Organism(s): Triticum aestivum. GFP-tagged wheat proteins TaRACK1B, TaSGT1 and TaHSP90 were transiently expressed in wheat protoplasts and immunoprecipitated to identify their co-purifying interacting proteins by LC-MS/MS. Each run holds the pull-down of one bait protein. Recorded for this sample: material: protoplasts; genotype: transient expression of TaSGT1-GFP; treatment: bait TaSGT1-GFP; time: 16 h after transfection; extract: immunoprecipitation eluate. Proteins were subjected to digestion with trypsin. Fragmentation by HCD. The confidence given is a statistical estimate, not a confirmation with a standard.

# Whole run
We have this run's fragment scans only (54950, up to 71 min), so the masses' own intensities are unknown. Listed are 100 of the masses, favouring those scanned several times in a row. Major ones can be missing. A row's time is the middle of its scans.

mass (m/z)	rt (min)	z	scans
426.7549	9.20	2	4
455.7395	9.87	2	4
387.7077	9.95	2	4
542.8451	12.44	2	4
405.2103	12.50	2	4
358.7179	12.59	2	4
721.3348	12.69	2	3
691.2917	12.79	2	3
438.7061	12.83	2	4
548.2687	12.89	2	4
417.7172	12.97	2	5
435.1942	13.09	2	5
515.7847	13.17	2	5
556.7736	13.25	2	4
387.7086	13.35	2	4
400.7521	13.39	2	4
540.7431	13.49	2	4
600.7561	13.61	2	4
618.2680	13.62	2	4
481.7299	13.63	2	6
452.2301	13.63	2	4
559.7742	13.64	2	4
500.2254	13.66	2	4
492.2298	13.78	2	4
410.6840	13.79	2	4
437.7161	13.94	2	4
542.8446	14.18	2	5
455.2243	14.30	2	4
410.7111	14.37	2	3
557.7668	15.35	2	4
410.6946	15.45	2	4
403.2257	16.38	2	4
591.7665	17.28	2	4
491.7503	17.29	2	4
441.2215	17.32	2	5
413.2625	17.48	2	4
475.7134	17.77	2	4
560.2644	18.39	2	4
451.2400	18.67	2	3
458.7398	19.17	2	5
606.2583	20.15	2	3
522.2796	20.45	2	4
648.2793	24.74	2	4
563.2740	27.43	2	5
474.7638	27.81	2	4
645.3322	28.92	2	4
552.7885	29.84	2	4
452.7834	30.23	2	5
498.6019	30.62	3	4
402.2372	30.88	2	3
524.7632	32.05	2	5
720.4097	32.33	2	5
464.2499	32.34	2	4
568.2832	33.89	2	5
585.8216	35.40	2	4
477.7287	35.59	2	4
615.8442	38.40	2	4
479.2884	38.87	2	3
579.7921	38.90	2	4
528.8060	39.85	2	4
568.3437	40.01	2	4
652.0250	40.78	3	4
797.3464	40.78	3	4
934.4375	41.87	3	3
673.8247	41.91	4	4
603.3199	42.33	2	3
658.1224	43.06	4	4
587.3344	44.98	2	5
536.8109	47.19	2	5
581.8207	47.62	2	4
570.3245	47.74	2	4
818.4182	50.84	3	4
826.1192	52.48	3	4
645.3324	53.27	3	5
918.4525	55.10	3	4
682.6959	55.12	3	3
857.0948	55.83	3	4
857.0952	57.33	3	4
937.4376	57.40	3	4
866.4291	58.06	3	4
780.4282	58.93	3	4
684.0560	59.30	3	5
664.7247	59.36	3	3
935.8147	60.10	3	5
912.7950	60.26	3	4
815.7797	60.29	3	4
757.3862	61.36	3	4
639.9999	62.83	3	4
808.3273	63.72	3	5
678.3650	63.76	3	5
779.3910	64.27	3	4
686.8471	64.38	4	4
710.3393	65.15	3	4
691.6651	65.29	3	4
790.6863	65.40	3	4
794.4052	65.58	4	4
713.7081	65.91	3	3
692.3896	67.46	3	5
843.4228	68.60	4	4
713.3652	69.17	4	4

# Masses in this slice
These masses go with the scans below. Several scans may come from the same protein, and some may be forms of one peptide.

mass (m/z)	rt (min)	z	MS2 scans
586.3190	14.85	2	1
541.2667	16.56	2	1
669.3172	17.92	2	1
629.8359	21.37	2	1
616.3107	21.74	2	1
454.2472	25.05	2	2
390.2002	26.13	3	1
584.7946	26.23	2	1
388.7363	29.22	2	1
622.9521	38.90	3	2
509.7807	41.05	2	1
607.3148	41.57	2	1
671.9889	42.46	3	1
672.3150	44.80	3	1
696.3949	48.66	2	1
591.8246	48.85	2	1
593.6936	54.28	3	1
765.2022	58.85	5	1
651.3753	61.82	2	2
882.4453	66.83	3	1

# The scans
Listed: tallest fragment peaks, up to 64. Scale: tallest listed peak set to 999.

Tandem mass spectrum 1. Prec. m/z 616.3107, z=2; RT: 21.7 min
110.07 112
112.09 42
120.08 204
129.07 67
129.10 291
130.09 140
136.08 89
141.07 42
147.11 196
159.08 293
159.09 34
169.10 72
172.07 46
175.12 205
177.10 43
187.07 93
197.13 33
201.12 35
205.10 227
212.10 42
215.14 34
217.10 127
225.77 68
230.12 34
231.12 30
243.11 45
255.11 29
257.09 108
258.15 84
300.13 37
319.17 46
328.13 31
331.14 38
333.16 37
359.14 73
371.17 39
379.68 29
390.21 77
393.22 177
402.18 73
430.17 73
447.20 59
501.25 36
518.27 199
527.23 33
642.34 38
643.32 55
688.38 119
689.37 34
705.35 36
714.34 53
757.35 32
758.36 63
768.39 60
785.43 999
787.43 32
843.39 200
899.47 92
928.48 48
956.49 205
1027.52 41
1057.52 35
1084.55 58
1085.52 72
Possible sequences: {"FGAGNPAVQASGR": "99%"}
From: Aminotransferase class I/classII large domain-containing protein (CFC21_089555, A0A9R1LCX3)
Ion assignments:
* 112.09 = imm(R-NH3)
* 120.08 = imm(F)
* 129.07 = internal GA
* 141.07 = internal AS-H2O
* 159.08 = internal AS
* 169.10 = internal PA
* 172.07 = internal GN
* 175.12 = y1
* 177.10 = a2
* 205.10 = b2
* 212.10 = internal NP
* 243.11 = internal AGN
* 300.13 = internal GAGN
* 319.17 = y3
* 333.16 = b4
* 390.21 = y4
* 393.22 = y8++
* 430.17 = b5-NH3
* 447.20 = b5
* 501.25 = y5-NH3
* 518.27 = y5
* 527.23 = b6-NH3
* 688.38 = y7
* 768.39 = y8-NH3
* 785.43 = y8
* 899.47 = y9
* 956.49 = y10
* 1027.52 = y11
* 1057.52 = b12
* 1084.55 = y12

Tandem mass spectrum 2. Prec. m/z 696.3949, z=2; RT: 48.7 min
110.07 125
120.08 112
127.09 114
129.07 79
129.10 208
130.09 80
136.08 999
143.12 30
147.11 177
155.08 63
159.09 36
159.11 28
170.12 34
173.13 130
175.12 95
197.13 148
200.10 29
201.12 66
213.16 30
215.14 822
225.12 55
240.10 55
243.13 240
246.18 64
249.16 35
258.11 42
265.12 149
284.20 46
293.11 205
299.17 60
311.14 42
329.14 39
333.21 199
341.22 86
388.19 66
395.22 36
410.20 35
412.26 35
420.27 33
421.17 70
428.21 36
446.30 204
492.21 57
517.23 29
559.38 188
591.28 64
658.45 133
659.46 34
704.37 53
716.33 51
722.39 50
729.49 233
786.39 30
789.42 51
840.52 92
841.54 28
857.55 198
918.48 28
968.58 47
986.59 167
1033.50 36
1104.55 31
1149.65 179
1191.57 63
Possible sequences: {"EIYEQAVILSVK": "99%"}
From: PCI domain-containing protein (CFC21_056459, A0A9R1GHC7)
Ion assignments:
* 129.10 = y1-H2O
* 130.09 = y1-NH3
* 136.08 = imm(Y)
* 147.11 = y1
* 173.13 = internal LS-CO
* 200.10 = internal QA
* 201.12 = internal LS
* 213.16 = internal VI
* 215.14 = a2
* 225.12 = b2-H2O
* 240.10 = internal EQ-H2O
* 243.13 = b2
* 246.18 = y2
* 258.11 = internal EQ
* 265.12 = internal YE-CO
* 284.20 = internal AVI
* 293.11 = internal YE
* 299.17 = internal QAV
* 311.14 = internal EQA-H2O
* 329.14 = internal EQA
* 333.21 = y3
* 388.19 = b3-H2O
* 420.27 = y8-H2O++
* 421.17 = internal YEQ
* 428.21 = internal EQAV
* 446.30 = y4
* 492.21 = internal YEQA
* 517.23 = b4-H2O
* 559.38 = y5
* 658.45 = y6
* 716.33 = b6-H2O
* 729.49 = y7
* 840.52 = y8-NH3
* 857.55 = y8
* 968.58 = y9-H2O
* 986.59 = y9
* 1149.65 = y10

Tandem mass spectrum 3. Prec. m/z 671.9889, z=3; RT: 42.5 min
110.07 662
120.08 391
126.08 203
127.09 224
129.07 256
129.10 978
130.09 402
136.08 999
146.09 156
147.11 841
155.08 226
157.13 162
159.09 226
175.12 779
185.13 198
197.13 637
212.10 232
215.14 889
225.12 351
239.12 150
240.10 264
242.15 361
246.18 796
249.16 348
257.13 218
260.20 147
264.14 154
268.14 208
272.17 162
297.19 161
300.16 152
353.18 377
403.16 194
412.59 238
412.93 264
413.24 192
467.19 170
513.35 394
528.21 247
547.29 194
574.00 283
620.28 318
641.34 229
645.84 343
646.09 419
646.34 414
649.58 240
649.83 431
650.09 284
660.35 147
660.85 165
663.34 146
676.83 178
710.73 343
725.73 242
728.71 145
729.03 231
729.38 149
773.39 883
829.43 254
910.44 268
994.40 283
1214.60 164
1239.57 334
Possible sequences: {"ELQQYIAEEHPEWDVK": "90%"}
From: a variant or close relative of PCI domain-containing protein (CFC21_056459, A0A9R1GHC7)
Ion assignments:
* 110.07 = imm(H)
* 129.10 = y1-H2O
* 130.09 = y1-NH3
* 136.08 = imm(Y)
* 147.11 = y1
* 159.09 = imm(W)
* 215.14 = a2
* 225.12 = b2-H2O
* 246.18 = y2
* 353.18 = b3-H2O
* 467.19 = internal AEEH
* 528.21 = internal PEWD
* 547.29 = y4
* 620.28 = y10++
* 676.83 = y11++
* 773.39 = y6
* 910.44 = y7
* 1239.57 = y10

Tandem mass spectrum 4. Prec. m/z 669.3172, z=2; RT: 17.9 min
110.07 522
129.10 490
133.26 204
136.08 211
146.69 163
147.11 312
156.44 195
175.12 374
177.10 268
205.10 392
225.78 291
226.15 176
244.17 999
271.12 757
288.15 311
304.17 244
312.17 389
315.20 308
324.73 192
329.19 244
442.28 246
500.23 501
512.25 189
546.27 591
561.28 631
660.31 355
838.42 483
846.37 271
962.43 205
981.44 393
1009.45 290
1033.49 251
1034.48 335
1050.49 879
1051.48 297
Possible sequences: {"MRPDTSTGYPGR": "90%"}
From: Fibronectin type III-like domain-containing protein (CFC21_019679, A0A9R1J505)
Ion assignments:
* 136.08 = imm(Y)
* 175.12 = y1
* 271.12 = b2-NH3
* 288.15 = b2
* 312.17 = y3-NH3
* 329.19 = y3
* 500.23 = b4
* 660.31 = p-H2O++
* 838.42 = y8
* 846.37 = b8
* 1009.45 = b9
* 1033.49 = y10-NH3
* 1050.49 = y10

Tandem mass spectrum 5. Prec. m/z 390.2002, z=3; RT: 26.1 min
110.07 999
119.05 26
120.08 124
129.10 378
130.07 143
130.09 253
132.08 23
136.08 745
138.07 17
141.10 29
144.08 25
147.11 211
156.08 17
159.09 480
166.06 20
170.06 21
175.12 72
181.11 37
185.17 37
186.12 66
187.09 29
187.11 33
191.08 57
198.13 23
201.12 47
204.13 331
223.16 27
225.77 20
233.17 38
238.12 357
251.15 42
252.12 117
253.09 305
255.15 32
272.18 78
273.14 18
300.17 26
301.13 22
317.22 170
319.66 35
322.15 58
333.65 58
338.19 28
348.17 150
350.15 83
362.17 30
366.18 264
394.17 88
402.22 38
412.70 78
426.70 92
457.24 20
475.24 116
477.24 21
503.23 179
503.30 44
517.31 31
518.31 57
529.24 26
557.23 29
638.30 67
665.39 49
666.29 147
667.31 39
Possible sequences: {"HDIHYWLGK": "99%"}
Ion assignments:
* 110.07 = imm(H)
* 129.10 = y1-H2O
* 130.09 = y1-NH3
* 136.08 = imm(Y)
* 147.11 = y1
* 159.09 = imm(W)
* 186.12 = y2-H2O
* 187.11 = y2-NH3
* 204.13 = y2
* 223.16 = internal IH-CO
* 251.15 = internal IH
* 252.12 = b4++
* 253.09 = b2
* 272.18 = internal WL-CO
* 273.14 = internal HY-CO
* 300.17 = internal WL
* 301.13 = internal HY
* 317.22 = y3
* 322.15 = internal YW-CO
* 333.65 = b5++
* 338.19 = a3
* 348.17 = b3-H2O
* 350.15 = internal YW
* 366.18 = b3
* 402.22 = y6++
* 426.70 = b6++
* 503.30 = y4
* 529.24 = internal DIHY

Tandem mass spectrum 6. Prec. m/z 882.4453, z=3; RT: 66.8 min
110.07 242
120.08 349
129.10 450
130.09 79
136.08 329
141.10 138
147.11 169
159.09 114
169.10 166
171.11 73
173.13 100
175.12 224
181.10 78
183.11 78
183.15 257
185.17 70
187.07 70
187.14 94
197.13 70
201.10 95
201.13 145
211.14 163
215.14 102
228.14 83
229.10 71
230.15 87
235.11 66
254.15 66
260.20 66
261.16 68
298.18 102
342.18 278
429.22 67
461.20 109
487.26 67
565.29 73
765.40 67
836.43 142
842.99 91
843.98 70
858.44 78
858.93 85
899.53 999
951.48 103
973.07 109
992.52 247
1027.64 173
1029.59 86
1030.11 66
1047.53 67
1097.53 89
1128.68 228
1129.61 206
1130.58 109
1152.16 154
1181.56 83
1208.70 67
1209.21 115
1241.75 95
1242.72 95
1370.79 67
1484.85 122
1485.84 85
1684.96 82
Possible sequences: {"LGIPAYEWWSEALHGVSYVGPGTR": "90%"}
From: Fibronectin type III-like domain-containing protein (CFC21_019679, A0A9R1J505)
Ion assignments:
* 110.07 = imm(H)
* 136.08 = imm(Y)
* 159.09 = imm(W)
* 171.11 = b2
* 175.12 = y1
* 254.15 = internal VGP
* 487.26 = y5
* 565.29 = y11++
* 765.40 = y15++
* 836.43 = y8
* 858.44 = y16++
* 951.48 = y17++
* 992.52 = y10
* 1097.53 = y19++
* 1181.56 = y21++

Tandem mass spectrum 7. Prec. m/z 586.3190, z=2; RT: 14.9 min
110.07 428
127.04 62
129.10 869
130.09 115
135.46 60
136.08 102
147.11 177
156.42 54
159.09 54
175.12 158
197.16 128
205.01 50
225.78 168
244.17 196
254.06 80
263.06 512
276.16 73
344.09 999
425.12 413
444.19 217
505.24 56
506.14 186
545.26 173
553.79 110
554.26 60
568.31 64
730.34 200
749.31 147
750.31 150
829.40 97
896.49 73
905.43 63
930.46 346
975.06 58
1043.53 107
Possible sequences: {"KITVGQGPDEK": "99%"}
From: Formate--tetrahydrofolate ligase (LOC123121658, A0A3B6MSF0)
Ion assignments:
* 129.10 = y1-H2O
* 130.09 = y1-NH3
* 147.11 = y1
* 276.16 = y2
* 545.26 = y5
* 730.34 = y7
* 829.40 = y8
* 896.49 = b9
* 930.46 = y9
* 1043.53 = y10

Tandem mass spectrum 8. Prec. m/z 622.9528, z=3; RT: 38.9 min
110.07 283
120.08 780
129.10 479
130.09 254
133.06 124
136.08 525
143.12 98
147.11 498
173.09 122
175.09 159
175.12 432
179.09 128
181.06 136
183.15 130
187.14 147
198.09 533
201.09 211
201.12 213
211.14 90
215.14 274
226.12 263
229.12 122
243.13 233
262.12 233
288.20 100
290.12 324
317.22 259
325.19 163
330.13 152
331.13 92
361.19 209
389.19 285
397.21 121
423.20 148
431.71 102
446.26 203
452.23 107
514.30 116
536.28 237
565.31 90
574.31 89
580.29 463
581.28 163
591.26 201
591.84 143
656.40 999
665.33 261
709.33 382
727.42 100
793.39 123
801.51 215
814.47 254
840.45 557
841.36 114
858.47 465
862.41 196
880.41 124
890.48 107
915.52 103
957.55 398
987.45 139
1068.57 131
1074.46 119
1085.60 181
Possible sequences: {"HGVELEQSFMEGAYNR": "99%"}
From: PCI domain-containing protein (CFC21_056459, A0A9R1GHC7)
Ion assignments:
* 110.07 = imm(H)
* 120.08 = imm(F)
* 136.08 = imm(Y)
* 175.12 = y1
* 423.20 = b4
* 431.71 = b8-H2O++
* 452.23 = y3
* 536.28 = b5
* 580.29 = y5
* 665.33 = b6
* 709.33 = y6
* 793.39 = b7
* 862.41 = b8-H2O
* 880.41 = b8
* 987.45 = y8
* 1074.46 = y9

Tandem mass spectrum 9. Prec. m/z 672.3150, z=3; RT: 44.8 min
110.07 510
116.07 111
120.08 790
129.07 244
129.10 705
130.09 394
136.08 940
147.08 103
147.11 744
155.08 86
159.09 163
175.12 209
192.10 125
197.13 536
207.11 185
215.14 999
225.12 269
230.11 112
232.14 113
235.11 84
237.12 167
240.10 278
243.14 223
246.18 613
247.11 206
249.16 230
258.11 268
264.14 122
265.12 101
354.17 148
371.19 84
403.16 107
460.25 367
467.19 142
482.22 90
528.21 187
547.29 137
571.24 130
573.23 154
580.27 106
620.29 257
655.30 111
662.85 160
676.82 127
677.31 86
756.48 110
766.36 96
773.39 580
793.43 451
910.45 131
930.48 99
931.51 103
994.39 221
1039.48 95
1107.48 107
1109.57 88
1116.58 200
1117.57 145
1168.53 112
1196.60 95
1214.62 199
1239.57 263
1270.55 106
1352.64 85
Possible sequences: {"ELEQYIAEEHPEWDVK": "99%"}
From: PCI domain-containing protein (CFC21_056459, A0A9R1GHC7)
Ion assignments:
* 110.07 = imm(H)
* 129.10 = y1-H2O
* 130.09 = y1-NH3
* 136.08 = imm(Y)
* 147.11 = y1
* 159.09 = imm(W)
* 215.14 = a2
* 225.12 = b2-H2O
* 230.11 = internal EQ-CO
* 240.10 = internal EQ-H2O
* 243.14 = b2
* 246.18 = y2
* 258.11 = internal EQ
* 354.17 = b3-H2O
* 467.19 = internal AEEH
* 482.22 = b4-H2O
* 528.21 = internal PEWD
* 547.29 = y4
* 620.29 = y10++
* 676.82 = y11++
* 773.39 = y6
* 910.45 = y7
* 1039.48 = y8
* 1168.53 = y9
* 1239.57 = y10
* 1352.64 = y11

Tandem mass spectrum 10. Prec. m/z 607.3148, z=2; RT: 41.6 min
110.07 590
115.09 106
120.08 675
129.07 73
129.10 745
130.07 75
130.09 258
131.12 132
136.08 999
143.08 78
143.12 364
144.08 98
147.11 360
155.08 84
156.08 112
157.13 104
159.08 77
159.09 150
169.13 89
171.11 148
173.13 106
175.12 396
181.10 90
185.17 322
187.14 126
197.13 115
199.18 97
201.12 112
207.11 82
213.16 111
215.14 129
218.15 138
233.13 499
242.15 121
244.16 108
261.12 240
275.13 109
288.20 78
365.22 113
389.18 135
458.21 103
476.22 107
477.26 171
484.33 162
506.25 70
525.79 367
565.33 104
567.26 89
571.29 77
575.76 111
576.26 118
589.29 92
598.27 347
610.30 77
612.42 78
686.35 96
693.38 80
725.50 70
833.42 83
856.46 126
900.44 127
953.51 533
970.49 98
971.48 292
Possible sequences: {"YPPYQSIFAK": "99%"}
From: V-type proton ATPase subunit (TRAES_3BF021900060CFD_c1, W5D593)
Ion assignments:
* 120.08 = imm(F)
* 129.10 = y1-H2O
* 130.09 = y1-NH3
* 136.08 = imm(Y)
* 147.11 = y1
* 201.12 = y2-NH3
* 218.15 = y2
* 233.13 = a2
* 261.12 = b2
* 365.22 = y3
* 389.18 = internal PYQ
* 476.22 = internal PYQS
* 477.26 = y8++
* 525.79 = y9++
* 565.33 = y5
* 686.35 = internal PPYQSI
* 693.38 = y6
* 856.46 = y7
* 953.51 = y8

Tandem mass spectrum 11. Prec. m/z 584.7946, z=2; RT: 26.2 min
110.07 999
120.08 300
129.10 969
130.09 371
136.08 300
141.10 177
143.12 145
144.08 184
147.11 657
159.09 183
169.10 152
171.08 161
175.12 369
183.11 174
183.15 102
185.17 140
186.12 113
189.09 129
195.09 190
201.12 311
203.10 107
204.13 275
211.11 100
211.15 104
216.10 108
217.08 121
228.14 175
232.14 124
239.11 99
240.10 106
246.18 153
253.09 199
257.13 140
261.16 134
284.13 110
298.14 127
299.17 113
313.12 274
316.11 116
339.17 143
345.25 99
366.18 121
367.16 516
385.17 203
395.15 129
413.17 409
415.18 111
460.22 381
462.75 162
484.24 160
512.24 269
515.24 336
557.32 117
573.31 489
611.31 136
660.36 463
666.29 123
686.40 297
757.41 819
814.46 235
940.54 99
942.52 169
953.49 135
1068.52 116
The same neutral mass as scan 5, in a different charge state and at about the same time. The peaks in common include scan 5's b2, b3, y1 and y2.
Possible sequences: {"HDIHYWLGK": "90%"}
Ion assignments:
* 110.07 = imm(H)
* 129.10 = y1-H2O
* 130.09 = y1-NH3
* 136.08 = imm(Y)
* 147.11 = y1
* 159.09 = imm(W)
* 186.12 = y2-H2O
* 204.13 = y2
* 253.09 = b2
* 366.18 = b3
* 666.29 = b5

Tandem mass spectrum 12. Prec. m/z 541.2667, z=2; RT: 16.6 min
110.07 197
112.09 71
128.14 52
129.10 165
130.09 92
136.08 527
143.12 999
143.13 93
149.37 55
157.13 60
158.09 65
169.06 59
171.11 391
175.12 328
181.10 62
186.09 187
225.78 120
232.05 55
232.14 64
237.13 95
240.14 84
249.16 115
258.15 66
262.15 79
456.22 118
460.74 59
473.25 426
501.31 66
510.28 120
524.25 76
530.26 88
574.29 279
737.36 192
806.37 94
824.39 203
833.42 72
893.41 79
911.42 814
Possible sequences: {"AVSSYTPSNR": "98%"}
From: mRNA decay factor PAT1 domain-containing protein (LOC123079296, A0A3B6GW73)
Ion assignments:
* 112.09 = imm(R-NH3)
* 136.08 = imm(Y)
* 143.12 = a2
* 158.09 = y1-NH3
* 171.11 = b2
* 175.12 = y1
* 240.14 = b3-H2O
* 258.15 = b3
* 456.22 = y8++
* 473.25 = y4
* 574.29 = y5
* 737.36 = y6
* 806.37 = y7-H2O
* 824.39 = y7
* 893.41 = y8-H2O
* 911.42 = y8

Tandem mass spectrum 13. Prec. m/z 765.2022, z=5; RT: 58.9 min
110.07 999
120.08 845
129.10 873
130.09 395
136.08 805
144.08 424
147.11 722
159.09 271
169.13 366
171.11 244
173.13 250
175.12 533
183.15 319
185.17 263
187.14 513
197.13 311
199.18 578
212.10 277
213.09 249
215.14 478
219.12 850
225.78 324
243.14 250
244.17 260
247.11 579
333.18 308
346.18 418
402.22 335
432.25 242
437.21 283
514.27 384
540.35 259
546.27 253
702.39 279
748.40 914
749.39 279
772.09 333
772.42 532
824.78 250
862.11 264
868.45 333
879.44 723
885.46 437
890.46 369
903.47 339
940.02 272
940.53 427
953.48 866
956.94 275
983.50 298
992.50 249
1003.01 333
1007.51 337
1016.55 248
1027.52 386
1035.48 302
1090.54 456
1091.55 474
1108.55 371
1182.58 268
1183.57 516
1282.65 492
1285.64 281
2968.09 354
Possible sequences: {"DAIHPTLMQTLEGTPVLVHAGPFANIAHGNSSIVADK": "90%"}
From: Formate--tetrahydrofolate ligase (LOC123121658, A0A3B6MSF0)
Ion assignments:
* 110.07 = imm(H)
* 120.08 = imm(F)
* 129.10 = y1-H2O
* 130.09 = y1-NH3
* 147.11 = y1
* 333.18 = y3
* 346.18 = internal TLM
* 432.25 = y4
* 437.21 = b4
* 514.27 = y10++
* 546.27 = b10-NH3++
* 748.40 = b7
* 772.09 = y23+++
* 772.42 = y23+++ 13C
* 824.78 = y25+++
* 879.44 = b8
* 890.46 = y9
* 953.48 = y19++
* 1003.01 = y20++
* 1007.51 = b9
* 1027.52 = y10
* 1090.54 = b10-H2O
* 1091.55 = b10-H2O 13C
* 1108.55 = b10

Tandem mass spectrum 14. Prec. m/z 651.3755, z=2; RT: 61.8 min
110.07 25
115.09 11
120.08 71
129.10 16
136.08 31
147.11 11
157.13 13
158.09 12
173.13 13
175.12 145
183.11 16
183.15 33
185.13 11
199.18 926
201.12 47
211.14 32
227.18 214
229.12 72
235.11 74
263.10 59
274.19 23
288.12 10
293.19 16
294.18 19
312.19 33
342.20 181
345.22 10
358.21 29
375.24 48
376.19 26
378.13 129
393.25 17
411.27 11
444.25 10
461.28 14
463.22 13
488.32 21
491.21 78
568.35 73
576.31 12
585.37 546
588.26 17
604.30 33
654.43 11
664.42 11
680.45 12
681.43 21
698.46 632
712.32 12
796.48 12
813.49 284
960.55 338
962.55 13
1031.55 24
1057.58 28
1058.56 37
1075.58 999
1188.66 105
Possible sequences: {"IIDFDLPITVR": "99%"}
From: Elongation factor P (CFC21_005957, A0A9R1DB37)
Ion assignments:
* 120.08 = imm(F)
* 158.09 = y1-NH3
* 173.13 = internal TV-CO
* 175.12 = y1
* 183.11 = internal TV-H2O
* 183.15 = internal LP-CO
* 199.18 = a2
* 201.12 = internal TV
* 211.14 = internal LP
* 227.18 = b2
* 229.12 = internal ID
* 235.11 = internal DF-CO
* 263.10 = internal DF
* 274.19 = y2
* 293.19 = y5++
* 294.18 = internal PIT-H2O
* 312.19 = internal PIT
* 342.20 = b3
* 358.21 = y3-NH3
* 375.24 = y3
* 376.19 = internal IDF
* 378.13 = internal DFD
* 488.32 = y4
* 491.21 = internal IDFD
* 568.35 = y5-NH3
* 576.31 = a5
* 585.37 = y5
* 604.30 = b5
* 681.43 = y6-NH3
* 698.46 = y6
* 813.49 = y7
* 960.55 = y8
* 1057.58 = y9-H2O
* 1058.56 = y9-NH3
* 1075.58 = y9
* 1188.66 = y10

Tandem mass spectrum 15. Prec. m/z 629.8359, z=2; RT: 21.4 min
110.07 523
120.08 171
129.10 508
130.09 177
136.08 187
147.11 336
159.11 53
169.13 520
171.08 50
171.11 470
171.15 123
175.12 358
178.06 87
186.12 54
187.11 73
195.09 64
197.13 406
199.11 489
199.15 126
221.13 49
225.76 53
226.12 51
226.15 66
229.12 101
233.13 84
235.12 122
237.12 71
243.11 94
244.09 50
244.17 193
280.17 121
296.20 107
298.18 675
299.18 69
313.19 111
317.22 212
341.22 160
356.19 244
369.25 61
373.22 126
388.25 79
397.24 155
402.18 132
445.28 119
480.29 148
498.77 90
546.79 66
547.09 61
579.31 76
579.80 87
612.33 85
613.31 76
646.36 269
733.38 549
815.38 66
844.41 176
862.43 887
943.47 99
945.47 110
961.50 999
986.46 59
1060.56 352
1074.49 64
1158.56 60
Possible sequences: unassigned

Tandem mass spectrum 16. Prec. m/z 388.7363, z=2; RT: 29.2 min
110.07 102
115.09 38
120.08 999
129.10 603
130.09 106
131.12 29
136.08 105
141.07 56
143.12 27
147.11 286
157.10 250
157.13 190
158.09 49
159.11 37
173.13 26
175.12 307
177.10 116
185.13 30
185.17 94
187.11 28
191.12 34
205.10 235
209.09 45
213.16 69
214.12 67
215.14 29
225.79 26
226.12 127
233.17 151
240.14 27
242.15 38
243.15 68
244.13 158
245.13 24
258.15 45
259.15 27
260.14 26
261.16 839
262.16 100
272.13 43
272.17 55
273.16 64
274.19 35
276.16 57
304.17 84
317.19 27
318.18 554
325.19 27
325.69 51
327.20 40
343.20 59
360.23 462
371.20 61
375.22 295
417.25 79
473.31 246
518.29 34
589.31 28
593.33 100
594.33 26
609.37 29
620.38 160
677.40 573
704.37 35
Possible sequences: {"VGFLVNK": "99%"}
From: Fibronectin type III-like domain-containing protein (CFC21_019679, A0A9R1J505)
Ion assignments:
* 120.08 = imm(F)
* 129.10 = a2
* 130.09 = y1-NH3
* 147.11 = y1
* 157.10 = b2
* 177.10 = internal GF-CO
* 185.17 = internal LV-CO
* 205.10 = internal GF
* 213.16 = internal LV
* 214.12 = internal VN
* 243.15 = y2-H2O
* 244.13 = y2-NH3
* 261.16 = y2
* 304.17 = b3
* 318.18 = internal GFL
* 327.20 = internal LVN
* 343.20 = y3-NH3
* 360.23 = y3
* 417.25 = b4
* 473.31 = y4
* 620.38 = y5
* 677.40 = y6

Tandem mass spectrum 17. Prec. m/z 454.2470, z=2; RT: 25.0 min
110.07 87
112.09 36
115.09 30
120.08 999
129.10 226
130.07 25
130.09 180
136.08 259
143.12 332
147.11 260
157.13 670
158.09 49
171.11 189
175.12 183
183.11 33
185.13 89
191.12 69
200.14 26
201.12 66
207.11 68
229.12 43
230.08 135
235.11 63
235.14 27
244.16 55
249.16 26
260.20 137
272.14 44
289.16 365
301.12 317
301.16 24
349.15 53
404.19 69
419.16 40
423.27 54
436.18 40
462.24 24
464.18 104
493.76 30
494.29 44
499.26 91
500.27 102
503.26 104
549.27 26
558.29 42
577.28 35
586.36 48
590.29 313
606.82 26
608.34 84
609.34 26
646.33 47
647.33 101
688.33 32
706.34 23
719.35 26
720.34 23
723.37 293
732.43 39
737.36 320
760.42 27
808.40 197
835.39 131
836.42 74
Possible sequences: {"ALDNAYIK": "95%"}
From: PCI domain-containing protein (CFC21_056459, A0A9R1GHC7)
Ion assignments:
* 129.10 = y1-H2O
* 130.09 = y1-NH3
* 136.08 = imm(Y)
* 147.11 = y1
* 157.13 = a2
* 185.13 = b2
* 260.20 = y2
* 301.12 = internal DNA
* 349.15 = internal NAY
* 423.27 = y3
* 462.24 = internal NAYI
* 464.18 = internal DNAY
* 494.29 = y4
* 608.34 = y5
* 706.34 = y6-NH3
* 723.37 = y6

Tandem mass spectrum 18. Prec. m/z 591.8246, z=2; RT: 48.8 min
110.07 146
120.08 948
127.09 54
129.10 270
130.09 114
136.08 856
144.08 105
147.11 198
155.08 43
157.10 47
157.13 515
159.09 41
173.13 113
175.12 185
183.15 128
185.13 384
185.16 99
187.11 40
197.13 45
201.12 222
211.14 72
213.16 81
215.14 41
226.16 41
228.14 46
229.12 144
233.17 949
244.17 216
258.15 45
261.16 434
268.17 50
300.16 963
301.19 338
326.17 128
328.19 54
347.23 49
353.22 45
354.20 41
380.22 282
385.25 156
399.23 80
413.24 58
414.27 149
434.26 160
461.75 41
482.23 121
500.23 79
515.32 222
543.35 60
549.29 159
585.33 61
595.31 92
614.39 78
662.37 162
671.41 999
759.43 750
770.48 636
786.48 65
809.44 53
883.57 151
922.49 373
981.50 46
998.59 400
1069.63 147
Possible sequences: {"FLYPLDSSIK": "99%"}
From: Formate--tetrahydrofolate ligase (LOC123121658, A0A3B6MSF0)
Ion assignments:
* 120.08 = imm(F)
* 129.10 = y1-H2O
* 130.09 = y1-NH3
* 136.08 = imm(Y)
* 147.11 = y1
* 233.17 = a2
* 261.16 = b2
* 326.17 = internal PLD
* 347.23 = y3
* 380.22 = y7++
* 434.26 = y4
* 461.75 = y8++
* 500.23 = internal PLDSS
* 549.29 = y5
* 662.37 = y6
* 759.43 = y7
* 922.49 = y8

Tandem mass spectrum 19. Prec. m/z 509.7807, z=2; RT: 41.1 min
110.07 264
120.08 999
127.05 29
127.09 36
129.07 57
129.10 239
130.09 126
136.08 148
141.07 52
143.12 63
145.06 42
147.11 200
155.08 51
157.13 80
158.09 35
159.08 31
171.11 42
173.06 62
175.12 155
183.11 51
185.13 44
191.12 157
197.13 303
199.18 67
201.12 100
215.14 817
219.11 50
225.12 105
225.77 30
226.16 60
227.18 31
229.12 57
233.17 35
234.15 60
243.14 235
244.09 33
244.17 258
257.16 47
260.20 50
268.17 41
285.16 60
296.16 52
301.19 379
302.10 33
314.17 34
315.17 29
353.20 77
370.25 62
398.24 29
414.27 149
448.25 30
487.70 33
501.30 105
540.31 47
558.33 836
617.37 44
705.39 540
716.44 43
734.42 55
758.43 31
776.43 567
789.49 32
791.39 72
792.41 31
Possible sequences: {"ELAFGSLGPK": "99%"}
From: Fibronectin type III-like domain-containing protein (CFC21_019679, A0A9R1J505)
Ion assignments:
* 120.08 = imm(F)
* 127.05 = internal GS-H2O
* 127.09 = internal GP-CO
* 129.10 = y1-H2O
* 130.09 = y1-NH3
* 143.12 = internal LG-CO
* 145.06 = internal GS
* 147.11 = y1
* 155.08 = internal GP
* 157.13 = internal LA-CO
* 171.11 = internal LG
* 183.11 = internal SL-H2O
* 185.13 = internal LA
* 191.12 = internal AF-CO
* 201.12 = internal SL
* 215.14 = a2
* 219.11 = internal AF
* 225.12 = b2-H2O
* 226.16 = y2-H2O
* 243.14 = b2
* 244.17 = y2
* 268.17 = internal LGP
* 296.16 = b3-H2O
* 301.19 = y3
* 314.17 = b3
* 315.17 = internal GSLG
* 353.20 = y7++
* 414.27 = y4
* 501.30 = y5
* 540.31 = y6-H2O
* 558.33 = y6
* 705.39 = y7
* 758.43 = y8-H2O
* 776.43 = y8

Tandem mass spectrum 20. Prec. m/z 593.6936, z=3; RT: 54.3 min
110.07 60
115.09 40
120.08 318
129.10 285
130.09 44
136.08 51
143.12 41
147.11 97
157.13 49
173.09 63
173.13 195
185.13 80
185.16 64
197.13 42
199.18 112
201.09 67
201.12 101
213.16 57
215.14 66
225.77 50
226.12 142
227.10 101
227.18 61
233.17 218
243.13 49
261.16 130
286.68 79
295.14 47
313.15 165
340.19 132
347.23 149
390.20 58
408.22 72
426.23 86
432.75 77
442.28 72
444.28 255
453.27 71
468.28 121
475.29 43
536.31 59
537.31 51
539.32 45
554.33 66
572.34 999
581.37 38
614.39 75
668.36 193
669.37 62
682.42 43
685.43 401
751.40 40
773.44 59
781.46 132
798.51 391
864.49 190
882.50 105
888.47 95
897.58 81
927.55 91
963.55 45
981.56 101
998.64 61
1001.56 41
Possible sequences: {"AEKPELLTVILPQSLK": "99%"}
Ion assignments:
* 129.10 = y1-H2O
* 130.09 = y1-NH3
* 147.11 = y1
* 173.09 = a2
* 173.13 = internal TV-CO
* 185.16 = internal VI-CO
* 197.13 = internal LT-H2O
* 199.18 = internal LL-CO
* 201.09 = b2
* 201.12 = internal TV
* 213.16 = internal VI
* 215.14 = internal LT
* 226.12 = internal PQ
* 227.10 = internal PE
* 227.18 = internal LL
* 243.13 = internal EL
* 286.68 = y5++
* 295.14 = internal PQS-H2O
* 313.15 = internal PQS
* 340.19 = internal PEL
* 347.23 = y3
* 408.22 = b4-H2O
* 426.23 = b4
* 432.75 = b8-H2O++
* 453.27 = internal PELL
* 468.28 = internal KPEL
* 475.29 = y4
* 539.32 = b10-NH3++
* 554.33 = y5-H2O
* 572.34 = y5
* 668.36 = b6
* 685.43 = y6
* 781.46 = b7
* 798.51 = y7
* 864.49 = b8-H2O
* 882.50 = b8
* 897.58 = y8
* 963.55 = b9-H2O
* 981.56 = b9
* 998.64 = y9
Likely also present: FLELAGIPTVK, 2+, precursor 594.36. Ions: b2 261.16, b3 390.20, y4 444.28, y6 614.39, y9 927.55

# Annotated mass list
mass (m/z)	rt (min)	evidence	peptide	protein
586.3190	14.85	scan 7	KITVGQGPDEK	Formate--tetrahydrofolate ligase (A0A3B6MSF0)
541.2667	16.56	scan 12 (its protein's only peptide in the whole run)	AVSSYTPSNR	mRNA decay factor PAT1 domain-containing protein (A0A3B6GW73) (rests on one peptide)
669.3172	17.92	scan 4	MRPDTSTGYPGR	Fibronectin type III-like domain-containing protein (A0A9R1J505)
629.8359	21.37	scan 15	unknown	-
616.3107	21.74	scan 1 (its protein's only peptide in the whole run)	FGAGNPAVQASGR	Aminotransferase class I/classII large domain-containing protein (A0A9R1LCX3) (rests on one peptide)
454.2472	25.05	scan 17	ALDNAYIK	PCI domain-containing protein (A0A9R1GHC7)
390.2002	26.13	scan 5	HDIHYWLGK	-
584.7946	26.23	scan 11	HDIHYWLGK	-
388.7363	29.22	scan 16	VGFLVNK	Fibronectin type III-like domain-containing protein (A0A9R1J505)
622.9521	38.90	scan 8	HGVELEQSFMEGAYNR	PCI domain-containing protein (A0A9R1GHC7)
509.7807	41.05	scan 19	ELAFGSLGPK	Fibronectin type III-like domain-containing protein (A0A9R1J505)
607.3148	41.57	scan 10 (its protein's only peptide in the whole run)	YPPYQSIFAK	V-type proton ATPase subunit (W5D593) (rests on one peptide)
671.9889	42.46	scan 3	ELQQYIAEEHPEWDVK	a variant or close relative of PCI domain-containing protein (A0A9R1GHC7)
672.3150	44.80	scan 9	ELEQYIAEEHPEWDVK	PCI domain-containing protein (A0A9R1GHC7)
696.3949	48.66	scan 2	EIYEQAVILSVK	PCI domain-containing protein (A0A9R1GHC7)
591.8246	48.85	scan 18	FLYPLDSSIK	Formate--tetrahydrofolate ligase (A0A3B6MSF0)
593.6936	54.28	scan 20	AEKPELLTVILPQSLK	-
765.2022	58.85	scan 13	DAIHPTLMQTLEGTPVLVHAGPFANIAHGNSSIVADK	Formate--tetrahydrofolate ligase (A0A3B6MSF0)
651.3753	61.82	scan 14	IIDFDLPITVR	Elongation factor P (A0A9R1DB37)
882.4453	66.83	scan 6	LGIPAYEWWSEALHGVSYVGPGTR	Fibronectin type III-like domain-containing protein (A0A9R1J505)

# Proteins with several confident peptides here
- Scans 2, 3, 8, 9 and 17: 5 peptides of PCI domain-containing protein (CFC21_056459, A0A9R1GHC7) or of its close relatives.
- Scans 4, 6, 16 and 19: 4 peptides of Fibronectin type III-like domain-containing protein (CFC21_019679, A0A9R1J505). These scans cover residues 76-82, 89-112, 381-390 and 647-658 of its 814 residues.
- Scans 7, 13 and 18: 3 peptides of Formate--tetrahydrofolate ligase (LOC123121658, A0A3B6MSF0). These scans cover residues 327-337, 401-437 and 599-608 of its 715 residues.